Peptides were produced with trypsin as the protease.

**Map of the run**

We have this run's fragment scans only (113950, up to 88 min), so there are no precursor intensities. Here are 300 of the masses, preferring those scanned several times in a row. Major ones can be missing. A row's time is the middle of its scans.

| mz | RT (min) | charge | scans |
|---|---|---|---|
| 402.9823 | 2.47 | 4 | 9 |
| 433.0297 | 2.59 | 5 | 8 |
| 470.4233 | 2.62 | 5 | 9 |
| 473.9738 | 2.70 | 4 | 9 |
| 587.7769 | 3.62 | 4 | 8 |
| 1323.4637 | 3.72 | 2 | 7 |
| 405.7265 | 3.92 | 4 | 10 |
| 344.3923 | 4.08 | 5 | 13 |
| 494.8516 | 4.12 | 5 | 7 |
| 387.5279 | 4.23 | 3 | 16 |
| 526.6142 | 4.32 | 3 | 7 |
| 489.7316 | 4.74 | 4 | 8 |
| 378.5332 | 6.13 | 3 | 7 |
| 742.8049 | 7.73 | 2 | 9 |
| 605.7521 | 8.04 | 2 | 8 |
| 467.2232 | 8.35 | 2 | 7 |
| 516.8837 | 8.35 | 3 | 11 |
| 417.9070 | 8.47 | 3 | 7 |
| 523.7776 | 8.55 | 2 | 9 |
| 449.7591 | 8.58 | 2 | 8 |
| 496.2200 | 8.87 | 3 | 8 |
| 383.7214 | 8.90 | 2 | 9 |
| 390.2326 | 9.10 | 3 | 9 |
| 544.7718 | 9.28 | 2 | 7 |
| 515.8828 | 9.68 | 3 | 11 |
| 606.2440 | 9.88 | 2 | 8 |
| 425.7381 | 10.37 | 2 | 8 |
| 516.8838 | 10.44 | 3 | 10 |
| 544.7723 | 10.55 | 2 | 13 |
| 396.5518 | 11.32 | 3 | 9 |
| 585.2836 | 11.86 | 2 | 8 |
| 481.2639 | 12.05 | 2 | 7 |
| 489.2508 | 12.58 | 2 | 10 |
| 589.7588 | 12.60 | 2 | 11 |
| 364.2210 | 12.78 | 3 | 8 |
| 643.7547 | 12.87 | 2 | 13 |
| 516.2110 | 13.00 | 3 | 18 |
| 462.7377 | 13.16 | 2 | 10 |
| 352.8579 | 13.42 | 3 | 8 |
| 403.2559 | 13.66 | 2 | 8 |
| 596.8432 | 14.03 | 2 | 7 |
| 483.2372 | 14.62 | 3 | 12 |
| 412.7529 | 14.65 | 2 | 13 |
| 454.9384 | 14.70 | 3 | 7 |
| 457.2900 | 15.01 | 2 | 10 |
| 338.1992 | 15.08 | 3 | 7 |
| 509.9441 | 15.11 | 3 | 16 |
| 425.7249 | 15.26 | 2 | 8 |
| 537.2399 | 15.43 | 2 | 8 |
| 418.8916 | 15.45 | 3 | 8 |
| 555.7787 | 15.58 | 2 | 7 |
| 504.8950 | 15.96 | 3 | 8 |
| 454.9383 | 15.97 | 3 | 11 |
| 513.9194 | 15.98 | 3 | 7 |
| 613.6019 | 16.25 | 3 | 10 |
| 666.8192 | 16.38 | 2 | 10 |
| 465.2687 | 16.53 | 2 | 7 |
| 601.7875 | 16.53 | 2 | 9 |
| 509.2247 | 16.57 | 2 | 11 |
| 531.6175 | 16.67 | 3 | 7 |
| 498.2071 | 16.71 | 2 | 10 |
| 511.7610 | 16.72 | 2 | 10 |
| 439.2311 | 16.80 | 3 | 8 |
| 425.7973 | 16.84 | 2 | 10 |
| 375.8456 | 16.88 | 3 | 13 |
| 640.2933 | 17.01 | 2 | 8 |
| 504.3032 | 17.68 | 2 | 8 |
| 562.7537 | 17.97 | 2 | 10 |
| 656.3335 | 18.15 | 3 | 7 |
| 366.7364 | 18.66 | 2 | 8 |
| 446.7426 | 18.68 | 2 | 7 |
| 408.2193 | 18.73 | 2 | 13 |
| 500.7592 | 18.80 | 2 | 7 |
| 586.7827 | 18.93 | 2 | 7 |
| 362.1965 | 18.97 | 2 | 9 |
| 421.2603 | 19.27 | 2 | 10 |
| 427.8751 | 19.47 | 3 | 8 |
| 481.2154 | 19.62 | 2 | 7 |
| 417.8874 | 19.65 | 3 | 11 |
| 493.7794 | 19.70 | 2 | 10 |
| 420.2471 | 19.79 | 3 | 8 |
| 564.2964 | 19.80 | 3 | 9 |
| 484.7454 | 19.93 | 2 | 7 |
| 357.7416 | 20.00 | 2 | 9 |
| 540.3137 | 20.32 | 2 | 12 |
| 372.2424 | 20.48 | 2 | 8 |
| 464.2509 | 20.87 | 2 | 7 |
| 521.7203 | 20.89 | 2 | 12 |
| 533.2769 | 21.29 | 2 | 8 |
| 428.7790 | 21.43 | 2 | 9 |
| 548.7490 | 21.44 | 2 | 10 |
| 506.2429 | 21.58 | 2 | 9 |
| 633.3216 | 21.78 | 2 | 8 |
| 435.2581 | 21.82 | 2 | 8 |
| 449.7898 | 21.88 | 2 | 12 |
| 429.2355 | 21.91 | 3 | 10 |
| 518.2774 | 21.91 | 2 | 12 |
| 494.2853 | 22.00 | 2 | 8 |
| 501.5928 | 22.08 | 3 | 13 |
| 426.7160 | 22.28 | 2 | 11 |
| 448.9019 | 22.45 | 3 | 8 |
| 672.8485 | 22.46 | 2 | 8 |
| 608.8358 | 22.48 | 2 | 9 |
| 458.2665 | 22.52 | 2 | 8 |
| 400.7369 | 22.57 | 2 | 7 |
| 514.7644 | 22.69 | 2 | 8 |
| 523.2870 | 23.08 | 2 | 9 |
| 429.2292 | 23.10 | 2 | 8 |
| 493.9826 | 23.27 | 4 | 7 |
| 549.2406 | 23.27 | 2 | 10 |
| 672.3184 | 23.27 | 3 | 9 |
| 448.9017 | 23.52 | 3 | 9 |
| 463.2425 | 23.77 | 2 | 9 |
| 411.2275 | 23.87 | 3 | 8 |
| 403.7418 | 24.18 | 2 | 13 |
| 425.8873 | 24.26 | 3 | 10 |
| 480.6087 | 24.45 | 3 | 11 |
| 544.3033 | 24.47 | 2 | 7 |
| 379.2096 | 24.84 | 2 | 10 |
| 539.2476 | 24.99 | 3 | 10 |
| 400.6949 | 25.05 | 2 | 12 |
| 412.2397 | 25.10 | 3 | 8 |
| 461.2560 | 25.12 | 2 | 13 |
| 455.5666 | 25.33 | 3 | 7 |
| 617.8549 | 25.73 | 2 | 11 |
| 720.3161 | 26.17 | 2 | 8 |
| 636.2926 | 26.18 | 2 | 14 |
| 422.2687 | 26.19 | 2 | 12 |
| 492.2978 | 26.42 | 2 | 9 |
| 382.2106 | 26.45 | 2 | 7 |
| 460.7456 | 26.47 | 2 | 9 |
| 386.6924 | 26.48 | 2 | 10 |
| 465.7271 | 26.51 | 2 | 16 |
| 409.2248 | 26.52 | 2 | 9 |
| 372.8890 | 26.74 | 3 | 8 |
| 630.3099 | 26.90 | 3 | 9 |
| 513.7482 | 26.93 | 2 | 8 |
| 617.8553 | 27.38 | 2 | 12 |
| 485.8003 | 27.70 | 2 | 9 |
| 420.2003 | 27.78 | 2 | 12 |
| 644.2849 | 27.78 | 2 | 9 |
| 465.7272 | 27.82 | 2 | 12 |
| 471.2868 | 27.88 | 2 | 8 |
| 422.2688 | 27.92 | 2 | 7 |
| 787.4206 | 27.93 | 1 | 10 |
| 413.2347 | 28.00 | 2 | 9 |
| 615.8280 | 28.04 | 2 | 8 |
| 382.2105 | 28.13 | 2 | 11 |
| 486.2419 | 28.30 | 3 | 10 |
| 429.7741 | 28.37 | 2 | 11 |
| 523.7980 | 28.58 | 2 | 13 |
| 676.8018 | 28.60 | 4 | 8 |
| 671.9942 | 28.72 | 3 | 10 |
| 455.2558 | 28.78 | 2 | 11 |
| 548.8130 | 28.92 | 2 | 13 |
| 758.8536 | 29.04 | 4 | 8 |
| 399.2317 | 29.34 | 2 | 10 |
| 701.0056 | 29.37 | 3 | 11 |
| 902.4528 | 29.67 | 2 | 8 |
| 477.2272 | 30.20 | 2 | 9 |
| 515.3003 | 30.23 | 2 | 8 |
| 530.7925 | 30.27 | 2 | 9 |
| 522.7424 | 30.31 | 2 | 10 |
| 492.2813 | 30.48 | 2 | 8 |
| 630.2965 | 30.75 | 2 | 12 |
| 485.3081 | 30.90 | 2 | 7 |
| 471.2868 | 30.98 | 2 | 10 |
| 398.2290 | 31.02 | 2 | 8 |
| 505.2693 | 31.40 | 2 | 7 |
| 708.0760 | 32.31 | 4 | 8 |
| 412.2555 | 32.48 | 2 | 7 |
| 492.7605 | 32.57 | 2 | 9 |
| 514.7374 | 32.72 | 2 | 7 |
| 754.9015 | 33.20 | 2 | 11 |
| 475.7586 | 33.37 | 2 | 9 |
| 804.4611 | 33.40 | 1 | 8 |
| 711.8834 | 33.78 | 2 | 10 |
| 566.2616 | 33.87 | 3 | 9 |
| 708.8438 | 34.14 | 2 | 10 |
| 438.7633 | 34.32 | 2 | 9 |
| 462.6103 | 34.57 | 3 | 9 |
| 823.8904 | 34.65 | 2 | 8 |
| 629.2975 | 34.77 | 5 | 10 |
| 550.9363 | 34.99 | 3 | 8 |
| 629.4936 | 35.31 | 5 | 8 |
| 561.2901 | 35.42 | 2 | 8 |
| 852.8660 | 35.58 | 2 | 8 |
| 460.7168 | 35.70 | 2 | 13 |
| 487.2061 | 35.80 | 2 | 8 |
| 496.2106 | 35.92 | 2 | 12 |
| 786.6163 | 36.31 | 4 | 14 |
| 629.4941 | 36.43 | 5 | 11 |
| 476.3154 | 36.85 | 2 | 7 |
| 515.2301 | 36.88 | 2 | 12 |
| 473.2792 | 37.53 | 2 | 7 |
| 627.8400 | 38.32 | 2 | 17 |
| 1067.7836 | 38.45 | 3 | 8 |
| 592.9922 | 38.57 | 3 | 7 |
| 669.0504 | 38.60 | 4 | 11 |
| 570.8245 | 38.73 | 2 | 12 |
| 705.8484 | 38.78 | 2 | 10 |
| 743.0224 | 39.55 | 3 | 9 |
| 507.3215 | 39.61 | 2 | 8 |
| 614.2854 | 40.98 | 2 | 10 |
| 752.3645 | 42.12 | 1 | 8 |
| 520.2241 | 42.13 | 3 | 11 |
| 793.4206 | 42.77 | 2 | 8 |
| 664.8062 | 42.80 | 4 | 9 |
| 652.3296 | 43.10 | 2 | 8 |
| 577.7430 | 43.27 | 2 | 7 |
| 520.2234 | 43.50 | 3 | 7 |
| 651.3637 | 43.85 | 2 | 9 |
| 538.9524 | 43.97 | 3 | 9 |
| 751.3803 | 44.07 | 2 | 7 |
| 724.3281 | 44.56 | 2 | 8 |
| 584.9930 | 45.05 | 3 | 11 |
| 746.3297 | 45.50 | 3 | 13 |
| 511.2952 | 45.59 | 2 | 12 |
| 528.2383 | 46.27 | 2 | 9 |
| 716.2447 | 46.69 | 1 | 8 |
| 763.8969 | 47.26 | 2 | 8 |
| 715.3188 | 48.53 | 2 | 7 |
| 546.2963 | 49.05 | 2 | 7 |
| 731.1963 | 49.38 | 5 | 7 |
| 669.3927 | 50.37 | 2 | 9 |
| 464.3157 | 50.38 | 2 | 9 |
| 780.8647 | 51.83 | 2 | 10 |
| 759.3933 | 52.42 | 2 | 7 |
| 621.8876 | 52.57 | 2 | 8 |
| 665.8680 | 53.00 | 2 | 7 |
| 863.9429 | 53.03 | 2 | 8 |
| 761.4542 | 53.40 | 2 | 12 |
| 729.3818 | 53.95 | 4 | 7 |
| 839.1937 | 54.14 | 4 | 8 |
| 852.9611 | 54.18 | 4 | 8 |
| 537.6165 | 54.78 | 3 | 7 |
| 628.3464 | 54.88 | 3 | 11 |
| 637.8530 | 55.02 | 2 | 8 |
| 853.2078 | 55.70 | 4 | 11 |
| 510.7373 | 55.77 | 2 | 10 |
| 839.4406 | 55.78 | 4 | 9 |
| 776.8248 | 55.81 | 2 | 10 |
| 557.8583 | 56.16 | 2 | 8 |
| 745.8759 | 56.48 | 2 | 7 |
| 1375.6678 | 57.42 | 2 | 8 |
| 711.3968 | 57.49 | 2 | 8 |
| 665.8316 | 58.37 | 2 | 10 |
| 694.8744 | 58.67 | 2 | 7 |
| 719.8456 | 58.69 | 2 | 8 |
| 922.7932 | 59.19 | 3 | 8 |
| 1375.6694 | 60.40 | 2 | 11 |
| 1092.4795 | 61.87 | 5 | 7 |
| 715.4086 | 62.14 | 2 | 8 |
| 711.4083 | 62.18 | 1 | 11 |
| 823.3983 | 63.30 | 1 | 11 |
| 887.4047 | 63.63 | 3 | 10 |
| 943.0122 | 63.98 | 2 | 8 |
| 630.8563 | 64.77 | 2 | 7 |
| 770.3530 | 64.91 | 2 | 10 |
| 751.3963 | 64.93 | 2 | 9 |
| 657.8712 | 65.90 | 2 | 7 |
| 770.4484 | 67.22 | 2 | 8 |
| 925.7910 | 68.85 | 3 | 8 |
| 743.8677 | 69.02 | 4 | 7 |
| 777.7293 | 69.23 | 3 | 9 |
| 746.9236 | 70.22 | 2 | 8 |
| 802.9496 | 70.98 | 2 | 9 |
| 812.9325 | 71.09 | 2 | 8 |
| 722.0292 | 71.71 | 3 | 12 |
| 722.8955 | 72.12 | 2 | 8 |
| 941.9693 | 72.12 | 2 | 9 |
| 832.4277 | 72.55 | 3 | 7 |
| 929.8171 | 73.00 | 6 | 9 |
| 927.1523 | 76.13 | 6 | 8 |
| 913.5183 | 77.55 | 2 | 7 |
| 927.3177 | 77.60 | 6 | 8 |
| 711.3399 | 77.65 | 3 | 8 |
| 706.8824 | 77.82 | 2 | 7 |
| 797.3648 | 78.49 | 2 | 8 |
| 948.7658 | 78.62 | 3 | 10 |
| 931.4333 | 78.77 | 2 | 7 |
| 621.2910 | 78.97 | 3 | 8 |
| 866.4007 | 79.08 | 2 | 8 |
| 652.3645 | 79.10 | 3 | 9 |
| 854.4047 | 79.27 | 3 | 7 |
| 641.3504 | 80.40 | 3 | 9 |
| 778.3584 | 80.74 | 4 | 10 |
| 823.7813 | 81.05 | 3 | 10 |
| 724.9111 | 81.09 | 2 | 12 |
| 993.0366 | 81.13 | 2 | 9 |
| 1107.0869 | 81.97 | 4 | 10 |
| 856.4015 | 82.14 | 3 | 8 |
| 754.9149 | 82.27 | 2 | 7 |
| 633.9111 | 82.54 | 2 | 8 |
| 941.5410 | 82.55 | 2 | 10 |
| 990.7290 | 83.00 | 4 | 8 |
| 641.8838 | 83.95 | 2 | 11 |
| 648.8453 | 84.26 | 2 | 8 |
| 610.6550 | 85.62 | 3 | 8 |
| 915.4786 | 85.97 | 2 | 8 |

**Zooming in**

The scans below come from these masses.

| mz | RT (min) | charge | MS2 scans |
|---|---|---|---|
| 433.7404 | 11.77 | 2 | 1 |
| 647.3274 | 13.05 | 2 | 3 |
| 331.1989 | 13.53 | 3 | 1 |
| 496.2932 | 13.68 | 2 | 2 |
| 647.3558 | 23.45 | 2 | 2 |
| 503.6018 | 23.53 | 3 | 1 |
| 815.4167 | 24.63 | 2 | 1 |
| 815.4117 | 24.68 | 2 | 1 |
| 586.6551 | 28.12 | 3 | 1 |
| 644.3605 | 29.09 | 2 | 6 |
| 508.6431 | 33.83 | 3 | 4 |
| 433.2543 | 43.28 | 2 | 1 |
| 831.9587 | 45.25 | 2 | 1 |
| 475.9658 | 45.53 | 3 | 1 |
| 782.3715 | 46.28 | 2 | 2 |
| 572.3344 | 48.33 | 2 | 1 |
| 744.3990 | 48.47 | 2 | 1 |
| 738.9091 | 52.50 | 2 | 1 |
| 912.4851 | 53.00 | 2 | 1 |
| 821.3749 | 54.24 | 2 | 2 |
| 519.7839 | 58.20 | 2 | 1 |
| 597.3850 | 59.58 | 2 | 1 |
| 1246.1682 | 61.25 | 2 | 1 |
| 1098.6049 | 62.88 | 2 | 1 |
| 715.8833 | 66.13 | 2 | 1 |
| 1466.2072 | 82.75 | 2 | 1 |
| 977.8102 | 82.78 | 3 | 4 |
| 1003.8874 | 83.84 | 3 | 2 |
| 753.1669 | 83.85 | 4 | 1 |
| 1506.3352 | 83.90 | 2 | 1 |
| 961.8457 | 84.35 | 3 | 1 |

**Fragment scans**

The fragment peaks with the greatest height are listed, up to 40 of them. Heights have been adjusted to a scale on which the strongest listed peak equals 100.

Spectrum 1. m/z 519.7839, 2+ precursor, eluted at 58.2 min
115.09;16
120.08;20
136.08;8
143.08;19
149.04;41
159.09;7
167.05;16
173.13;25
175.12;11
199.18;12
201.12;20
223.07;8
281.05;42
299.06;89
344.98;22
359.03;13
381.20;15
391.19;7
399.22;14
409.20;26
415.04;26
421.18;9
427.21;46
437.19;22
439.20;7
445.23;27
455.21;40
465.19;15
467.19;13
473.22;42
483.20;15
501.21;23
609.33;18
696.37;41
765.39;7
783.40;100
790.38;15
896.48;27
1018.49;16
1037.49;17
Ion assignments: 115.09: a(2) | 136.08: immonium Y | 143.08: b(2) | 175.12: y(1) | 609.33: y(5) | 696.37: y(6) | 765.39: y(7)-H2O | 783.40: y(7) | 896.48: y(8)
Possible sequences:
#1 AALSSYGTIR | 99%

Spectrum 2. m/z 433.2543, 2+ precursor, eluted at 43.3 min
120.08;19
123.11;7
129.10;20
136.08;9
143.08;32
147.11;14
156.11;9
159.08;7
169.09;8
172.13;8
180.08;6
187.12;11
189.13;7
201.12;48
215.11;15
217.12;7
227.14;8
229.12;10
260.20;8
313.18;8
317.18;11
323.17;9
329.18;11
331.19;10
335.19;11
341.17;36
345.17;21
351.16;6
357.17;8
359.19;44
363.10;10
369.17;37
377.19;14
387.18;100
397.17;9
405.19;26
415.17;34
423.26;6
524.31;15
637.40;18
Ion assignments: 129.10: y(1)-H2O | 136.08: immonium Y | 147.11: y(1) | 201.12: a(2) | 229.12: b(2) | 260.20: y(2) | 423.26: y(3) | 524.31: y(4) | 637.40: y(5)
Possible sequences:
#1 DLITYLK | 85%

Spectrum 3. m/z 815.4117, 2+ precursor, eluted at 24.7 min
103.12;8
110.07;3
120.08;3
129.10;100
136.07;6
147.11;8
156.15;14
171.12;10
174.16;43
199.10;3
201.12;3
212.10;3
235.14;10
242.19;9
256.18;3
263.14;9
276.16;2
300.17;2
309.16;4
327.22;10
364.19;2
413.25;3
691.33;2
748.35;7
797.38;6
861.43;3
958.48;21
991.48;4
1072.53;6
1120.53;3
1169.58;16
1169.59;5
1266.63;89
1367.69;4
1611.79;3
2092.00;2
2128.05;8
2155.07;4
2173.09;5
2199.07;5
Ion assignments: 129.10: y(1)-H2O | 136.07: immonium Y | 147.11: y(1) | 201.12: internal VT | 212.10: internal PN | 235.14: a(2) | 263.14: b(2) | 276.16: y(2) | 309.16: internal PPN | 364.19: b(3) | 691.33: y(6) | 748.35: y(7) | 861.43: y(8) | 958.48: y(9) | 1072.53: y(10) | 1169.58: y(11) | 1266.63: y(12) | 1367.69: y(13)
Possible sequences:
#1 YVTPPNPLGGQTEEK | 99%

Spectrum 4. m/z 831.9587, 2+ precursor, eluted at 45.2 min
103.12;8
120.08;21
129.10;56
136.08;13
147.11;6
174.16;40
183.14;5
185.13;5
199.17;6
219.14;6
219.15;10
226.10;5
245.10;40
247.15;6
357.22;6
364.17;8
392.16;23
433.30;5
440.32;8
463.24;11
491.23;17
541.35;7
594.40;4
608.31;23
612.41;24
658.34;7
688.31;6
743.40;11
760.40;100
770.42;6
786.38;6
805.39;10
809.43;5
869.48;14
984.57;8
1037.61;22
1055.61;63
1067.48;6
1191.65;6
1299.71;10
Ion assignments: 120.08: immonium F | 392.16: internal PM[Oxidation]F | 491.23: internal PM[Oxidation]FV | 594.40: b(6)-H2O | 608.31: y(5) | 612.41: b(6) | 984.57: b(10) | 1037.61: b(11)-H2O | 1055.61: b(11) | 1299.71: b(13)
Possible sequences:
#1 KVVITAPSSTAPM[Oxidation]FVV | 75%
#2 KVVITAPSSTAP[Oxidation]MFVV | 15%

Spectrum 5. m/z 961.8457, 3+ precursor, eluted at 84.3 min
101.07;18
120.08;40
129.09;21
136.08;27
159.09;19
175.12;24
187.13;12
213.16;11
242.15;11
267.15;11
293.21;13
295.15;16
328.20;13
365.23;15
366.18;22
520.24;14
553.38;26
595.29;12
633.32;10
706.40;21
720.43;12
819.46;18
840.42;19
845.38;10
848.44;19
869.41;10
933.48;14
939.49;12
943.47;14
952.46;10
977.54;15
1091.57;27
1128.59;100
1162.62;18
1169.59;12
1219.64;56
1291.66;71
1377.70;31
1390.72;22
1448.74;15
Ion assignments: 101.07: immonium Q | 120.08: immonium F | 175.12: y(1) | 267.15: a(2) | 295.15: b(2) | 366.18: b(3) | 706.40: b(6) | 720.43: y(6) | 977.54: y(8) | 1091.57: y(9) | 1162.62: y(10) | 1219.64: y(11) | 1377.70: y(13) | 1448.74: y(14)
Possible sequences:
#1 FFALQVLSEQAQAASAGANQETLFALR isolated at M+2 | 85%

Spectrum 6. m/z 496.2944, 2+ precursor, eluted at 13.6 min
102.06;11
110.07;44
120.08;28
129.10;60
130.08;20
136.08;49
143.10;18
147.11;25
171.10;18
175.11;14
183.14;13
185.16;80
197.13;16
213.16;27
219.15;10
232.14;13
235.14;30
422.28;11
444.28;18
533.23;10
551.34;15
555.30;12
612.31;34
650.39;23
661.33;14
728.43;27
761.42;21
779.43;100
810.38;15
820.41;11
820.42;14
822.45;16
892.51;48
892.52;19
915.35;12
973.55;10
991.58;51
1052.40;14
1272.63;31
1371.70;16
Ion assignments: 120.08: immonium F | 185.16: a(2) | 213.16: b(2) | 422.28: y(3) | 650.39: y(5) | 761.42: y(6)-H2O | 779.43: y(6) | 892.51: y(7) | 991.58: p
Possible sequences:
#1 VLEEVFKK | 99%

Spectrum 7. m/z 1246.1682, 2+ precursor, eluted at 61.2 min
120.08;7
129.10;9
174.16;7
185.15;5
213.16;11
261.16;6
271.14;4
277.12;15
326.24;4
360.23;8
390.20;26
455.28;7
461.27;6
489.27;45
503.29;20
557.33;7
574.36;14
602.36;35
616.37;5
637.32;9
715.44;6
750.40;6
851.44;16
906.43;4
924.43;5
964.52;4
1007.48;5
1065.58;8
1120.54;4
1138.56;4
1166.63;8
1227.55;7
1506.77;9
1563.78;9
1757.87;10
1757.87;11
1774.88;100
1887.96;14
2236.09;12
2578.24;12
Ion assignments: 120.08: immonium F | 129.10: y(1)-H2O | 213.16: b(2) | 261.16: y(2) | 277.12: internal FE | 360.23: b(3) | 390.20: internal LFE | 461.27: a(4) | 489.27: b(4) | 503.29: internal LFEI | 574.36: a(5) | 602.36: b(5) | 637.32: y(6) | 715.44: b(6) | 750.40: y(7) | 851.44: y(8) | 964.52: y(9) | 1065.58: y(10) | 1166.63: y(11) | 1506.77: y(14) | 1563.78: y(15) | 1757.87: y(17)-NH3 | 1774.88: y(17) | 1887.96: y(18)
Possible sequences:
#1 VLFEIIPNGPNETTITLSSTTNK isolated at M+2 | 99%

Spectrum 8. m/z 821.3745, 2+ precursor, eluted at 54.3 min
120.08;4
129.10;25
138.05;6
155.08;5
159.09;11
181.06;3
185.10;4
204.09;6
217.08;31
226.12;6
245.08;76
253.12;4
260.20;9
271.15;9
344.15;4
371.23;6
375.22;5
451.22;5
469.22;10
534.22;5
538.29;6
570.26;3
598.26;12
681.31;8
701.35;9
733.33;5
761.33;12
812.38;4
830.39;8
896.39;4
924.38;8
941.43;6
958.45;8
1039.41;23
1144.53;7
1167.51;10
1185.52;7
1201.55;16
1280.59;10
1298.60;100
Ion assignments: 155.08: internal PG | 159.09: immonium W | 217.08: a(2) | 245.08: b(2) | 260.20: y(2) | 344.15: b(3) | 375.22: y(3) | 469.22: internal PGWQ | 538.29: y(4) | 570.26: internal YYDK | 598.26: internal PGWQE | 701.35: y(5) | 761.33: internal PGWQEY | 830.39: y(6) | 924.38: b(8)-NH3 | 941.43: y(7)-NH3 | 958.45: y(7) | 1144.53: y(8) | 1201.55: y(9) | 1280.59: y(10)-H2O | 1298.60: y(10)
Possible sequences:
#1 DEVPGWQEYYDKL | 99%

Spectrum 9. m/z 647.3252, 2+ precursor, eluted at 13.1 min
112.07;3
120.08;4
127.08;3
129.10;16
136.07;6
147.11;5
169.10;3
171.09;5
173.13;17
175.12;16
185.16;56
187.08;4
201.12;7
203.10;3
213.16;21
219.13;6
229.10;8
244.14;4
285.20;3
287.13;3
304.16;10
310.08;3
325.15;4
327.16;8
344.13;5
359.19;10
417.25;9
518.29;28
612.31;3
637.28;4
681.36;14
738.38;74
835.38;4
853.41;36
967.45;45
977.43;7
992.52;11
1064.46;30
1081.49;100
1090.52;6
Ion assignments: 136.07: immonium Y | 175.12: y(1) | 185.16: a(2) | 417.25: y(3) | 518.29: y(4) | 681.36: y(5) | 738.38: y(6) | 853.41: y(7) | 967.45: y(8) | 1064.46: y(9)-NH3 | 1081.49: y(9)
Possible sequences:
#1 VLNNDGYTIER | 99%

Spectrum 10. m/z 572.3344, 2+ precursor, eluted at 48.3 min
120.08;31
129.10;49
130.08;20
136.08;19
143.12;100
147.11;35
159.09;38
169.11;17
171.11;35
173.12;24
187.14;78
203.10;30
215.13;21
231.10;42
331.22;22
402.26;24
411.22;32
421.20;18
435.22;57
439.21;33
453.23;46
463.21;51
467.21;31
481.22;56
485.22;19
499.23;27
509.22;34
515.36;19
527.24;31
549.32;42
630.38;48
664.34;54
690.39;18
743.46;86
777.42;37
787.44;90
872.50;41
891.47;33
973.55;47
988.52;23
Ion assignments: 129.10: y(1)-H2O | 143.12: a(2) | 171.11: b(2) | 515.36: y(5) | 630.38: y(6) | 743.46: y(7) | 872.50: y(8) | 973.55: y(9)
Possible sequences:
#1 GLTELDIAALK | 99%

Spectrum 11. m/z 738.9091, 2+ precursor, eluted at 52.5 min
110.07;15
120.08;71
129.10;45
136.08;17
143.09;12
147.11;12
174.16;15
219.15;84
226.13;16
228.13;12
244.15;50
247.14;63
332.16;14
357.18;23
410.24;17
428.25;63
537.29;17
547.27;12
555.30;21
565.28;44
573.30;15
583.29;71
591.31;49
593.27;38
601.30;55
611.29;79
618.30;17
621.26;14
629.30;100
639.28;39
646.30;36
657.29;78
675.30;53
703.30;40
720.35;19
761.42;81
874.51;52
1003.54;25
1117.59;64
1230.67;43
Ion assignments: 120.08: immonium F | 129.10: y(1)-H2O | 136.08: immonium Y | 147.11: y(1) | 219.15: a(2) | 228.13: internal LN | 247.14: b(2) | 357.18: internal LNE | 410.24: y(4)-H2O | 428.25: y(4) | 573.30: y(5)-H2O | 591.31: y(5) | 761.42: y(7) | 874.51: y(8) | 1003.54: y(9) | 1117.59: y(10) | 1230.67: y(11)
Possible sequences:
#1 VFLNELGIYPSPK | 99%

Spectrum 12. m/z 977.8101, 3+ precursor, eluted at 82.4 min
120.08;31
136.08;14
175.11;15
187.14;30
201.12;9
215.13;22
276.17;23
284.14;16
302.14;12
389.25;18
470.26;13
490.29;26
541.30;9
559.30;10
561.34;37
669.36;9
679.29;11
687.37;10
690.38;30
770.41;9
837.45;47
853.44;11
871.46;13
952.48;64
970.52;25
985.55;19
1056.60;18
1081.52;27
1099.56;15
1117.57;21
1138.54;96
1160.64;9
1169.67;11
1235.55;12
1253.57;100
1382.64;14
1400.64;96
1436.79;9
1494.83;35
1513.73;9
Ion assignments: 120.08: immonium F | 201.12: internal LS | 276.17: y(2) | 302.14: internal VDS | 389.25: y(3) | 470.26: b(5)-H2O | 490.29: y(4) | 541.30: b(6)-H2O | 559.30: b(6) | 561.34: y(5) | 669.36: b(7)-H2O | 687.37: b(7) | 690.38: y(6) | 770.41: b(8)-H2O | 837.45: y(7) | 871.46: b(9)-H2O | 952.48: y(8) | 970.52: b(10)-H2O | 1081.52: y(9) | 1099.56: b(11)-H2O | 1117.57: b(11) | 1138.54: y(10) | 1235.55: y(11)-H2O | 1253.57: y(11) | 1382.64: y(12)-H2O | 1400.64: y(12) | 1513.73: y(13)
Possible sequences:
#1 TLSSVAQTTVEVDSLFDGEDFEATITR | 99%

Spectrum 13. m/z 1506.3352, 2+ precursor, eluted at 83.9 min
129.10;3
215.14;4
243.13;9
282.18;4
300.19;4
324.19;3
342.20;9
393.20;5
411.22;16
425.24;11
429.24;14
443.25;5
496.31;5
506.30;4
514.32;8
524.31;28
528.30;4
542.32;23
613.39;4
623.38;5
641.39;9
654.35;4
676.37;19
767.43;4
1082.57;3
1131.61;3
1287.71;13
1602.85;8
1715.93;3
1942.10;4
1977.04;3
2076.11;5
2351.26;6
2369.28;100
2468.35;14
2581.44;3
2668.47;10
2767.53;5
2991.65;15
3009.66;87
Ion assignments: 129.10: y(1)-H2O | 215.14: a(2) | 243.13: b(2) | 282.18: internal LVS-H2O | 300.19: internal LVS | 324.19: b(3)-H2O | 342.20: b(3) | 411.22: b(4)-H2O | 429.24: b(4) | 514.32: a(5) | 524.31: b(5)-H2O | 542.32: b(5) | 613.39: a(6) | 623.38: b(6)-H2O | 641.39: b(6) | 676.37: y(6) | 1131.61: y(11) | 1287.71: y(12) | 1602.85: y(15) | 1715.93: y(16) | 1942.10: y(18) | 2351.26: y(23)-H2O | 2369.28: y(23) | 2468.35: y(24) | 2581.44: y(25) | 2668.47: y(26) | 2767.53: y(27) | 3009.66: p
Possible sequences:
#1 ELVSLVPGASDLLISLDRPTGSLPGEVFK isolated at M+2 | 90%

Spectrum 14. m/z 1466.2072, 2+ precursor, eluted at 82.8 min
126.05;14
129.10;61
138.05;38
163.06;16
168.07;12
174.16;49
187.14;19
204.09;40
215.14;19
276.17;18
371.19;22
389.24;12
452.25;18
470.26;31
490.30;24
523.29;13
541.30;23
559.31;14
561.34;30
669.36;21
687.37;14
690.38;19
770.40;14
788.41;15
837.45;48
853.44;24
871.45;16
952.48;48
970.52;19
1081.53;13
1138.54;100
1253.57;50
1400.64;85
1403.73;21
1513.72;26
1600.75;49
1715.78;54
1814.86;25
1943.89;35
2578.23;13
Same neutral mass as scan 12, at another charge and at about the same time. Shared peaks include that scan's y(5), y(6), y(7), y(8), y(10), y(11), y(12) and y(13).
Ion assignments: 215.14: b(2) | 276.17: y(2) | 371.19: b(4)-H2O | 470.26: b(5)-H2O | 490.30: y(4) | 541.30: b(6)-H2O | 559.31: b(6) | 561.34: y(5) | 669.36: b(7)-H2O | 687.37: b(7) | 690.38: y(6) | 770.40: b(8)-H2O | 788.41: b(8) | 837.45: y(7) | 871.45: b(9)-H2O | 952.48: y(8) | 970.52: b(10)-H2O | 1138.54: y(10) | 1253.57: y(11) | 1400.64: y(12) | 1513.72: y(13) | 1600.75: y(14) | 1715.78: y(15) | 1814.86: y(16) | 1943.89: y(17)
Possible sequences:
#1 TLSSVAQTTVEVDSLFDGEDFEATITR | 99%

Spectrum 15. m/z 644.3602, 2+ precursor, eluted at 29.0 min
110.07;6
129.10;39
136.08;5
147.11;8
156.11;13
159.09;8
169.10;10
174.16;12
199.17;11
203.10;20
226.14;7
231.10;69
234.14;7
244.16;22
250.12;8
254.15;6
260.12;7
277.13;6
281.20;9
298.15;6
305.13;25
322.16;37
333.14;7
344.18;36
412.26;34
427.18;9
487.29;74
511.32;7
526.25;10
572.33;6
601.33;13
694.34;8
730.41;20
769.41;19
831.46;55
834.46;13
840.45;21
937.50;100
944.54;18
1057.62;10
Ion assignments: 129.10: y(1)-H2O | 147.11: y(1) | 203.10: a(2) | 231.10: b(2) | 234.14: y(2) | 254.15: internal GVP | 344.18: b(3) | 487.29: y(5) | 730.41: y(8) | 831.46: y(9) | 937.50: b(10)-H2O | 944.54: y(10) | 1057.62: y(11)
Possible sequences:
#1 TELITSGVPGVSK | 99%
Likely interfering peptide: WYPAEEVPAPK [z=2] - 412.26: y(4) | 511.32: y(5) | 769.41: y(7) | 840.45: y(8)

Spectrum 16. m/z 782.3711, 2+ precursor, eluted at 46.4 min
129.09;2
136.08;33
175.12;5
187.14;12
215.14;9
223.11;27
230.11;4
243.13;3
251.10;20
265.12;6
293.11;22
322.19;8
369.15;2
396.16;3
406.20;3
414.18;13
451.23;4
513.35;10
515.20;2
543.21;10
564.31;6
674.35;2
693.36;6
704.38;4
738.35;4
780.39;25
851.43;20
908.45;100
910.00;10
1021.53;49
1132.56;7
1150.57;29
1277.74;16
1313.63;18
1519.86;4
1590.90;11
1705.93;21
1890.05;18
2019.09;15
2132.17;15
Ion assignments: 136.08: immonium Y | 175.12: y(1) | 223.11: a(2) | 243.13: internal EL | 251.10: b(2) | 265.12: internal YE-CO | 293.11: internal YE | 322.19: y(2) | 396.16: b(3)-H2O | 406.20: internal YEL | 451.23: y(3) | 543.21: b(4) | 564.31: y(4) | 693.36: y(5) | 780.39: y(6) | 851.43: y(7) | 908.45: y(8) | 1021.53: y(9) | 1132.56: y(10)-H2O | 1150.57: y(10) | 1313.63: y(11)
Possible sequences:
#1 SYYELGASELEFR | 99%
Likely interfering peptide: TLLEAIDAIEPPTRPTDKPLR [z=3] - 215.14: b(2) | 513.35: y(4) | 1277.74: y(11) | 1519.86: y(13) | 1590.90: y(14) | 1705.93: y(15) | 1890.05: y(17) | 2019.09: y(18) | 2132.17: y(19)

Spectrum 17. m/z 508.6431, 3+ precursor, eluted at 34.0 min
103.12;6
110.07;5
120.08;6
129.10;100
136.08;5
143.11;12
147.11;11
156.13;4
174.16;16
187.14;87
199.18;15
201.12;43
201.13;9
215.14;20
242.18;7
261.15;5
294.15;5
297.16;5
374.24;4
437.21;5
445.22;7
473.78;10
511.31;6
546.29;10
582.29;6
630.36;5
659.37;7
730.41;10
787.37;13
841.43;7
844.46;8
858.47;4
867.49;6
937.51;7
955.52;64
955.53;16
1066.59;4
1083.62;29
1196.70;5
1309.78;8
Ion assignments: 129.10: y(1)-H2O | 187.14: a(2) | 215.14: b(2) | 297.16: internal PQA | 374.24: y(3) | 546.29: y(5) | 582.29: internal PQAIGD | 659.37: y(6) | 730.41: y(7) | 858.47: y(8) | 937.51: y(9)-H2O | 955.52: y(9) | 1066.59: y(10)-NH3 | 1083.62: y(10) | 1196.70: y(11) | 1309.78: y(12)
Possible sequences:
#1 TLIIKPQAIGDLNK | 99%

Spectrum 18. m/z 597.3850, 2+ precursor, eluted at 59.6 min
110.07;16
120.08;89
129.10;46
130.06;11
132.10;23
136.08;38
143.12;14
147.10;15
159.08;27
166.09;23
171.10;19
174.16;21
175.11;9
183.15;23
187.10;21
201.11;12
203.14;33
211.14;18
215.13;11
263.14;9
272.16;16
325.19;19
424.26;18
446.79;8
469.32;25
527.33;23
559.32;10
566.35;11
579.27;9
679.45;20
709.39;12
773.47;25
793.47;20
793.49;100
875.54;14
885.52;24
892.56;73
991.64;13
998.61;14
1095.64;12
Ion assignments: 132.10: y(1) | 203.14: y(2) | 325.19: internal NIP | 424.26: internal PINV | 446.79: b(8)²⁺ | 469.32: b(4) | 679.45: b(6) | 793.49: b(7) | 875.54: b(8)-NH3 | 892.56: b(8) | 991.64: b(9)
Possible sequences:
#1 KLNIPINVVAL | 99%

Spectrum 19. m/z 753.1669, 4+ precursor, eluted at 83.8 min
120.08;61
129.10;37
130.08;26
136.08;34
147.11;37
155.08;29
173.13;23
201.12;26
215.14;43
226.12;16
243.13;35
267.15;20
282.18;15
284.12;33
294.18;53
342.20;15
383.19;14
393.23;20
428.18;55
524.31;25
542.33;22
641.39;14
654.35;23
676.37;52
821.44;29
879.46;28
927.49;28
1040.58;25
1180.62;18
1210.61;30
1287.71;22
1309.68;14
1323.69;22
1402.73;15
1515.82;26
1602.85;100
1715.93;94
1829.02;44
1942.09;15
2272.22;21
Ion assignments: 120.08: immonium F | 147.11: y(1) | 201.12: internal SL | 215.14: a(2) | 226.12: internal PGA | 243.13: b(2) | 284.12: internal PGE | 294.18: y(2) | 342.20: b(3) | 383.19: internal PGEV | 428.18: internal PGASD | 524.31: b(5)-H2O | 542.33: b(5) | 641.39: b(6) | 676.37: y(6) | 1287.71: y(12) | 1402.73: y(13) | 1515.82: y(14) | 1602.85: y(15) | 1715.93: y(16) | 1829.02: y(17) | 1942.09: y(18) | 2272.22: y(22)
Possible sequences:
#1 ELVSLVPGASDLLISLDRPTGSLPGEVFK | 98%

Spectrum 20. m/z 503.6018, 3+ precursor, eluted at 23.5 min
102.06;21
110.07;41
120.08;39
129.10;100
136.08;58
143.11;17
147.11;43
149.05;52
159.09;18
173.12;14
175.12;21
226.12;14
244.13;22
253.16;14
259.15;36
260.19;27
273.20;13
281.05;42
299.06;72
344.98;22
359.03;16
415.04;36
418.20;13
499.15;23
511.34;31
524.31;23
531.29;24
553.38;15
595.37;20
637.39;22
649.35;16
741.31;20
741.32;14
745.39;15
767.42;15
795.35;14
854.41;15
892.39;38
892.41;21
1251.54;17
Ion assignments: 102.06: a(1) | 110.07: immonium H | 418.20: y(3) | 531.29: y(4)
Possible sequences:
#1 EHVAIANELIENR isolated at M+1 | 35%

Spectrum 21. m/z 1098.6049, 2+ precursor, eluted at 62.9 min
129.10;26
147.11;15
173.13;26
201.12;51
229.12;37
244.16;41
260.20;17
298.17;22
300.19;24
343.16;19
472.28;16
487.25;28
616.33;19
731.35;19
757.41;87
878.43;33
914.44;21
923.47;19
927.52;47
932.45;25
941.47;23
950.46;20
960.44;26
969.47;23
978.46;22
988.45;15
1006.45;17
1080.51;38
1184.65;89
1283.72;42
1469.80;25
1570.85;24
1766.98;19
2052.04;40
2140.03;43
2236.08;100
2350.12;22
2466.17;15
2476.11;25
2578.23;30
Ion assignments: 129.10: y(1)-H2O | 147.11: y(1) | 173.13: a(2) | 201.12: b(2) | 244.16: y(2) | 757.41: y(7) | 927.52: y(9) | 1184.65: y(12) | 1283.72: y(13) | 1469.80: y(14) | 1570.85: y(15) | 1766.98: y(17)
Possible sequences:
#1 TVVEPVTWVGTVGIPTDSIPK isolated at M+1 | 99%

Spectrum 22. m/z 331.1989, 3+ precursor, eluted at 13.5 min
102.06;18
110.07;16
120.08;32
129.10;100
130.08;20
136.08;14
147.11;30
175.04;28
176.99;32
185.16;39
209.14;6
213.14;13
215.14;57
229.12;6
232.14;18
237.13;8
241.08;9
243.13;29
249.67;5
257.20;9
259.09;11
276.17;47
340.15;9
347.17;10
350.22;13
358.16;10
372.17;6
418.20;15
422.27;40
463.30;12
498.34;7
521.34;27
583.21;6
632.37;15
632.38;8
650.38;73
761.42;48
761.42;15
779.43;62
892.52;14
Same neutral mass as scan 6, in a different charge state and at about the same time. Recurring here: scan 6's y(3), y(5), y(6) and y(7).
Ion assignments: 120.08: immonium F | 129.10: y(1)-H2O | 147.11: y(1) | 257.20: y(2)-H2O | 340.15: internal EEV-H2O | 358.16: internal EEV | 372.17: internal LEE | 422.27: y(3) | 521.34: y(4) | 632.38: y(5)-H2O | 650.38: y(5) | 761.42: y(6)-H2O | 779.43: y(6) | 892.52: y(7)
Possible sequences:
#1 VLEEVFKK | 99%

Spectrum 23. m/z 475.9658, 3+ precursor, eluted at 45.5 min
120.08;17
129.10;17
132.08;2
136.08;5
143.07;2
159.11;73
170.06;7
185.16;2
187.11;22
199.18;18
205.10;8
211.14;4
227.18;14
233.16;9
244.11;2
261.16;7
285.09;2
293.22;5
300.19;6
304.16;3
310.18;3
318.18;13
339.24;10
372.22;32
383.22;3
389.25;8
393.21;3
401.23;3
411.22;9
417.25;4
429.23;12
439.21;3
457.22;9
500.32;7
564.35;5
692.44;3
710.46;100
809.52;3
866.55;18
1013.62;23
Ion assignments: 120.08: immonium F | 129.10: y(1)-H2O | 159.11: a(2) | 187.11: b(2) | 199.18: internal IL-CO | 205.10: internal FG | 227.18: internal IL | 233.16: internal LF-CO | 261.16: internal LF | 300.19: b(3) | 304.16: internal FGV | 318.18: internal LFG | 339.24: internal PLK | 372.22: y(4) | 417.25: internal LFGV | 500.32: y(5) | 564.35: internal PLKPGA | 710.46: y(7) | 809.52: y(8) | 866.55: y(9) | 1013.62: y(10)
Possible sequences:
#1 SVILFGVPLKPGAK | 99%

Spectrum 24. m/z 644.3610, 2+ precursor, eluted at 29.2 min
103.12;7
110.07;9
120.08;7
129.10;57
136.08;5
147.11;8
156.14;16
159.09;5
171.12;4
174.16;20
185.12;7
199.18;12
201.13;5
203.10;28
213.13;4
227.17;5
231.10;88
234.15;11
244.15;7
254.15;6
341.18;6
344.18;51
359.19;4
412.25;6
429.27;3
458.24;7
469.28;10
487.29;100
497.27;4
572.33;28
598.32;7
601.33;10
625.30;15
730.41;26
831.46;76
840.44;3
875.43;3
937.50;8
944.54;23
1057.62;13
The same precursor as scan 15 and at about the same time. Recurring here: scan 15's b(2), b(3), y(2), y(5), y(8), y(9), y(10) and y(11).
Ion assignments: 129.10: y(1)-H2O | 199.18: internal LI-CO | 203.10: a(2) | 227.17: internal LI | 231.10: b(2) | 234.15: y(2) | 254.15: internal GVP | 341.18: internal SGVP | 344.18: b(3) | 359.19: internal ITSG | 469.28: y(5)-H2O | 487.29: y(5) | 730.41: y(8) | 831.46: y(9) | 937.50: b(10)-H2O | 944.54: y(10) | 1057.62: y(11)
Possible sequences:
#1 TELITSGVPGVSK | 99%

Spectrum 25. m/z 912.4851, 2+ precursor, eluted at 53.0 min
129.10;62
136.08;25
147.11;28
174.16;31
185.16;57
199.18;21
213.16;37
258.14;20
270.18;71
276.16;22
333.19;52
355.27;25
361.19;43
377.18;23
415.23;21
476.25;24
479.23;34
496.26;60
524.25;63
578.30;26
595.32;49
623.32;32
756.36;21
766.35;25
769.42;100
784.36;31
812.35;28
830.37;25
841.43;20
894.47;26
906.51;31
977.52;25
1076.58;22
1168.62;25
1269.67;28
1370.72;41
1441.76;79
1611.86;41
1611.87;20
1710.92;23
Ion assignments: 129.10: y(1)-H2O | 136.08: immonium Y | 199.18: a(2) | 333.19: y(2) | 769.42: y(6) | 977.52: y(8) | 1076.58: y(9)
Possible sequences:
#1 ILDEYLVAHPPLEWK isolated at M+1 | 65%

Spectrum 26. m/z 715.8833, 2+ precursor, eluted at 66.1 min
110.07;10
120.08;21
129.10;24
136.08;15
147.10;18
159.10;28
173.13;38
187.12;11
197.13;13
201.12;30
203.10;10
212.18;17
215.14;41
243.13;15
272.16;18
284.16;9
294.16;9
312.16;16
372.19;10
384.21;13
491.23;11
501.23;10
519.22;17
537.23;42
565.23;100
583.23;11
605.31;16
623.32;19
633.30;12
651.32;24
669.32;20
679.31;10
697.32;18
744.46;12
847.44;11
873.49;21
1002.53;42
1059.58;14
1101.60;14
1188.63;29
Ion assignments: 215.14: a(2) | 243.13: b(2) | 312.16: b(3)-H2O | 873.49: y(7) | 1002.53: y(8) | 1101.60: y(9) | 1188.63: y(10)
Possible sequences:
#1 ELSVEEIEEIIK | 90%

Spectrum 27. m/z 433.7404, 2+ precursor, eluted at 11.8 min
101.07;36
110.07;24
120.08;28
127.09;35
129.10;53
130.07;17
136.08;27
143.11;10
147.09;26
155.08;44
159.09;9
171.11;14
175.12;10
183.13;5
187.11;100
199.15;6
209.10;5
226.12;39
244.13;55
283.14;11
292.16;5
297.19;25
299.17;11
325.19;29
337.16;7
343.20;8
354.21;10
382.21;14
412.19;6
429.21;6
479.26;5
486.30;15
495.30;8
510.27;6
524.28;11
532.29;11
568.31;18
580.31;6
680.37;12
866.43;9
Ion assignments: 101.07: immonium Q | 187.11: y(2) | 226.12: y(3)-H2O | 244.13: y(3) | 283.14: internal GQP | 299.17: b(3) | 325.19: y(4)-H2O | 343.20: y(4) | 382.21: internal PGAVG | 479.26: internal PGAVGP | 524.28: b(6) | 568.31: y(7) | 680.37: b(8)
Possible sequences:
#1 IGQPGAVGPA | 75%

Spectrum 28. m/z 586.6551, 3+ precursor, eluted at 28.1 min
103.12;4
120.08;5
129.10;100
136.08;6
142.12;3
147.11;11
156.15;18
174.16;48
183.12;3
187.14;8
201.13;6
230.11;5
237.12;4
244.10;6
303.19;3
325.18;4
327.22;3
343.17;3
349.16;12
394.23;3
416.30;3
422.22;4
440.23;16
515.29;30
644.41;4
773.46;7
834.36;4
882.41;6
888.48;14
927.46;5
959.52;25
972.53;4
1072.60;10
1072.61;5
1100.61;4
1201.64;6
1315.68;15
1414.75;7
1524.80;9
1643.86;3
Ion assignments: 416.30: y(3) | 644.41: y(5) | 773.46: y(6) | 888.48: y(7) | 959.52: y(8) | 1072.60: y(9) | 1201.64: y(10) | 1315.68: y(11) | 1414.75: y(12) | 1524.80: y(13)-H2O | 1643.86: y(14)
Possible sequences:
#1 LTQVNELADEEVLKR isolated at M+1 | 99%

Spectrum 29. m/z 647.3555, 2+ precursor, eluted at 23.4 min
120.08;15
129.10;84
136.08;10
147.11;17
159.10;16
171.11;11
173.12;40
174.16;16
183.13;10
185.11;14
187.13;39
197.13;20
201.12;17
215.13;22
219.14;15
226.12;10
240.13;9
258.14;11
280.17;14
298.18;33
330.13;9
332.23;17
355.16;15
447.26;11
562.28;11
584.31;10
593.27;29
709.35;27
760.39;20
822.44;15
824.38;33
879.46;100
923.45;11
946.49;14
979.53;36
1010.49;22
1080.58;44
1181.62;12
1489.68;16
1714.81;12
Ion assignments: 120.08: immonium F | 129.10: y(1)-H2O | 147.11: y(1) | 197.13: b(2)-H2O | 258.14: internal TVG | 298.18: b(3)-H2O | 332.23: y(3) | 447.26: y(4) | 562.28: y(5) | 709.35: y(6) | 822.44: y(7) | 879.46: y(8)
Possible sequences:
#1 LTTVGLFDDGKK | 99%

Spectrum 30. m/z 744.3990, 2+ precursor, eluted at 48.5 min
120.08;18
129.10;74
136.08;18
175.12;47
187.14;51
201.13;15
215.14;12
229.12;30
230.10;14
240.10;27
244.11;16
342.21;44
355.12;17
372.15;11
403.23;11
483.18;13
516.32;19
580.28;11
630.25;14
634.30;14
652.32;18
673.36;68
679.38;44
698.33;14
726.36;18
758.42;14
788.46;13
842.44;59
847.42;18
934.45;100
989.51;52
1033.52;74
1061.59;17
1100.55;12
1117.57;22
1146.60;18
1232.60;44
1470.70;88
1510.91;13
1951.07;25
Ion assignments: 175.12: y(1) | 229.12: b(2) | 342.21: b(3) | 847.42: y(7) | 934.45: y(8) | 1033.52: y(9) | 1146.60: y(10)
Possible sequences:
#1 IDLLVSEETLAER | 99%
Likely interfering peptide: QQDQFYYLLDR [z=2] - 403.23: y(3) | 516.32: y(4) | 842.44: y(6) | 989.51: y(7) | 1117.57: y(8) | 1232.60: y(9)

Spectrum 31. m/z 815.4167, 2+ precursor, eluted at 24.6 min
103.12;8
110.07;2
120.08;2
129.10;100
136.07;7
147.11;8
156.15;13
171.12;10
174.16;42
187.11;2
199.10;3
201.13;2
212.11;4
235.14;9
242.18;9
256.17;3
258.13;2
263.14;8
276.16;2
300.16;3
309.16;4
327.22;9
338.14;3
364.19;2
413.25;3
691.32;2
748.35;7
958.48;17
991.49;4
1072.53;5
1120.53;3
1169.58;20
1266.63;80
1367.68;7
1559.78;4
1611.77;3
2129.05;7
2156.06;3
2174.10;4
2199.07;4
Same precursor as scan 3 and at about the same time. Shared peaks include scan 3's y(2), y(6), y(7), y(9), y(10), y(11), y(12) and y(13).
Ion assignments: 129.10: y(1)-H2O | 136.07: immonium Y | 147.11: y(1) | 235.14: a(2) | 263.14: b(2) | 276.16: y(2) | 309.16: internal PPN | 364.19: b(3) | 691.32: y(6) | 748.35: y(7) | 958.48: y(9) | 1072.53: y(10) | 1169.58: y(11) | 1266.63: y(12) | 1367.68: y(13)
Possible sequences:
#1 YVTPPNPLGGQTEEK | 90%

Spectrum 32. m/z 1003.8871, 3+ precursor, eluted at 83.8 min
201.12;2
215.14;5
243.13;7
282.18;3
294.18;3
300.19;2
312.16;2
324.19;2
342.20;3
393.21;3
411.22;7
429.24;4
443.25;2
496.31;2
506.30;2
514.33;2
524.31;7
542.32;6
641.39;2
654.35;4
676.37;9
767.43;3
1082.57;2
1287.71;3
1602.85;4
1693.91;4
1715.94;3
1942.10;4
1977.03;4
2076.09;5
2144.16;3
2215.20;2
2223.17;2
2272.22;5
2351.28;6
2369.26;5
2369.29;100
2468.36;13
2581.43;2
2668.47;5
The same neutral mass as scan 19, at another charge and at about the same time. The peaks in common include that scan's b(6), y(2), y(6), y(12), y(15), y(16), y(18) and y(22).
Ion assignments: 201.12: internal SL | 215.14: a(2) | 243.13: b(2) | 282.18: internal LVS-H2O | 294.18: y(2) | 300.19: internal LVS | 324.19: b(3)-H2O | 342.20: b(3) | 411.22: b(4)-H2O | 429.24: b(4) | 514.33: a(5) | 524.31: b(5)-H2O | 542.32: b(5) | 641.39: b(6) | 676.37: y(6) | 1287.71: y(12) | 1602.85: y(15) | 1715.94: y(16) | 1942.10: y(18) | 2144.16: y(20) | 2215.20: y(21) | 2272.22: y(22) | 2351.28: y(23)-H2O | 2369.26: y(23) | 2468.36: y(24) | 2581.43: y(25) | 2668.47: y(26)
Possible sequences:
#1 ELVSLVPGASDLLISLDRPTGSLPGEVFK | 99%

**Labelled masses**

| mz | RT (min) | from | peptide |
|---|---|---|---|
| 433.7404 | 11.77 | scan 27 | IGQPGAVGPA (uncertain) |
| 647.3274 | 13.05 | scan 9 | VLNNDGYTIER |
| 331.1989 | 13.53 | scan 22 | VLEEVFKK |
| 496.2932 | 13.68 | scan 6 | VLEEVFKK |
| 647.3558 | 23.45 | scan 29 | LTTVGLFDDGKK |
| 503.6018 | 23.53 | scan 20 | EHVAIANELIENR isolated at M+1 (only a guess) |
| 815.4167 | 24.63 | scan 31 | YVTPPNPLGGQTEEK |
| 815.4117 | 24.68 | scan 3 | YVTPPNPLGGQTEEK |
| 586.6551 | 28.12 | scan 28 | LTQVNELADEEVLKR isolated at M+1 |
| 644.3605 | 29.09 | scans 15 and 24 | TELITSGVPGVSK |
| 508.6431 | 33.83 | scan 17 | TLIIKPQAIGDLNK |
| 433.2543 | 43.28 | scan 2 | DLITYLK |
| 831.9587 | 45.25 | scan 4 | KVVITAPSSTAPM[Oxidation]FVV (site uncertain) |
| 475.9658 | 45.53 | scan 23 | SVILFGVPLKPGAK |
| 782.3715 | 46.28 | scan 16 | SYYELGASELEFR |
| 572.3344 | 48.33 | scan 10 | GLTELDIAALK |
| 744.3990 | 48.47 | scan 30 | IDLLVSEETLAER |
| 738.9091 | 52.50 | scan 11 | VFLNELGIYPSPK |
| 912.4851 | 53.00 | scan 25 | ILDEYLVAHPPLEWK isolated at M+1 (uncertain) |
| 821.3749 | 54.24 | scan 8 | DEVPGWQEYYDKL |
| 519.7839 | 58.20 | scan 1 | AALSSYGTIR |
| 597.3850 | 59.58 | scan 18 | KLNIPINVVAL |
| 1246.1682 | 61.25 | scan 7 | VLFEIIPNGPNETTITLSSTTNK isolated at M+2 |
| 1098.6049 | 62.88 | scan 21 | TVVEPVTWVGTVGIPTDSIPK isolated at M+1 |
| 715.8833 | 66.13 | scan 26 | ELSVEEIEEIIK |
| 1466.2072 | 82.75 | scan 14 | TLSSVAQTTVEVDSLFDGEDFEATITR |
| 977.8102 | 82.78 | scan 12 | TLSSVAQTTVEVDSLFDGEDFEATITR |
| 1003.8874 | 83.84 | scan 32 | ELVSLVPGASDLLISLDRPTGSLPGEVFK |
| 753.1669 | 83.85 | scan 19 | ELVSLVPGASDLLISLDRPTGSLPGEVFK |
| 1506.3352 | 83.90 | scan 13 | ELVSLVPGASDLLISLDRPTGSLPGEVFK isolated at M+2 |
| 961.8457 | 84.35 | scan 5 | FFALQVLSEQAQAASAGANQETLFALR isolated at M+2 |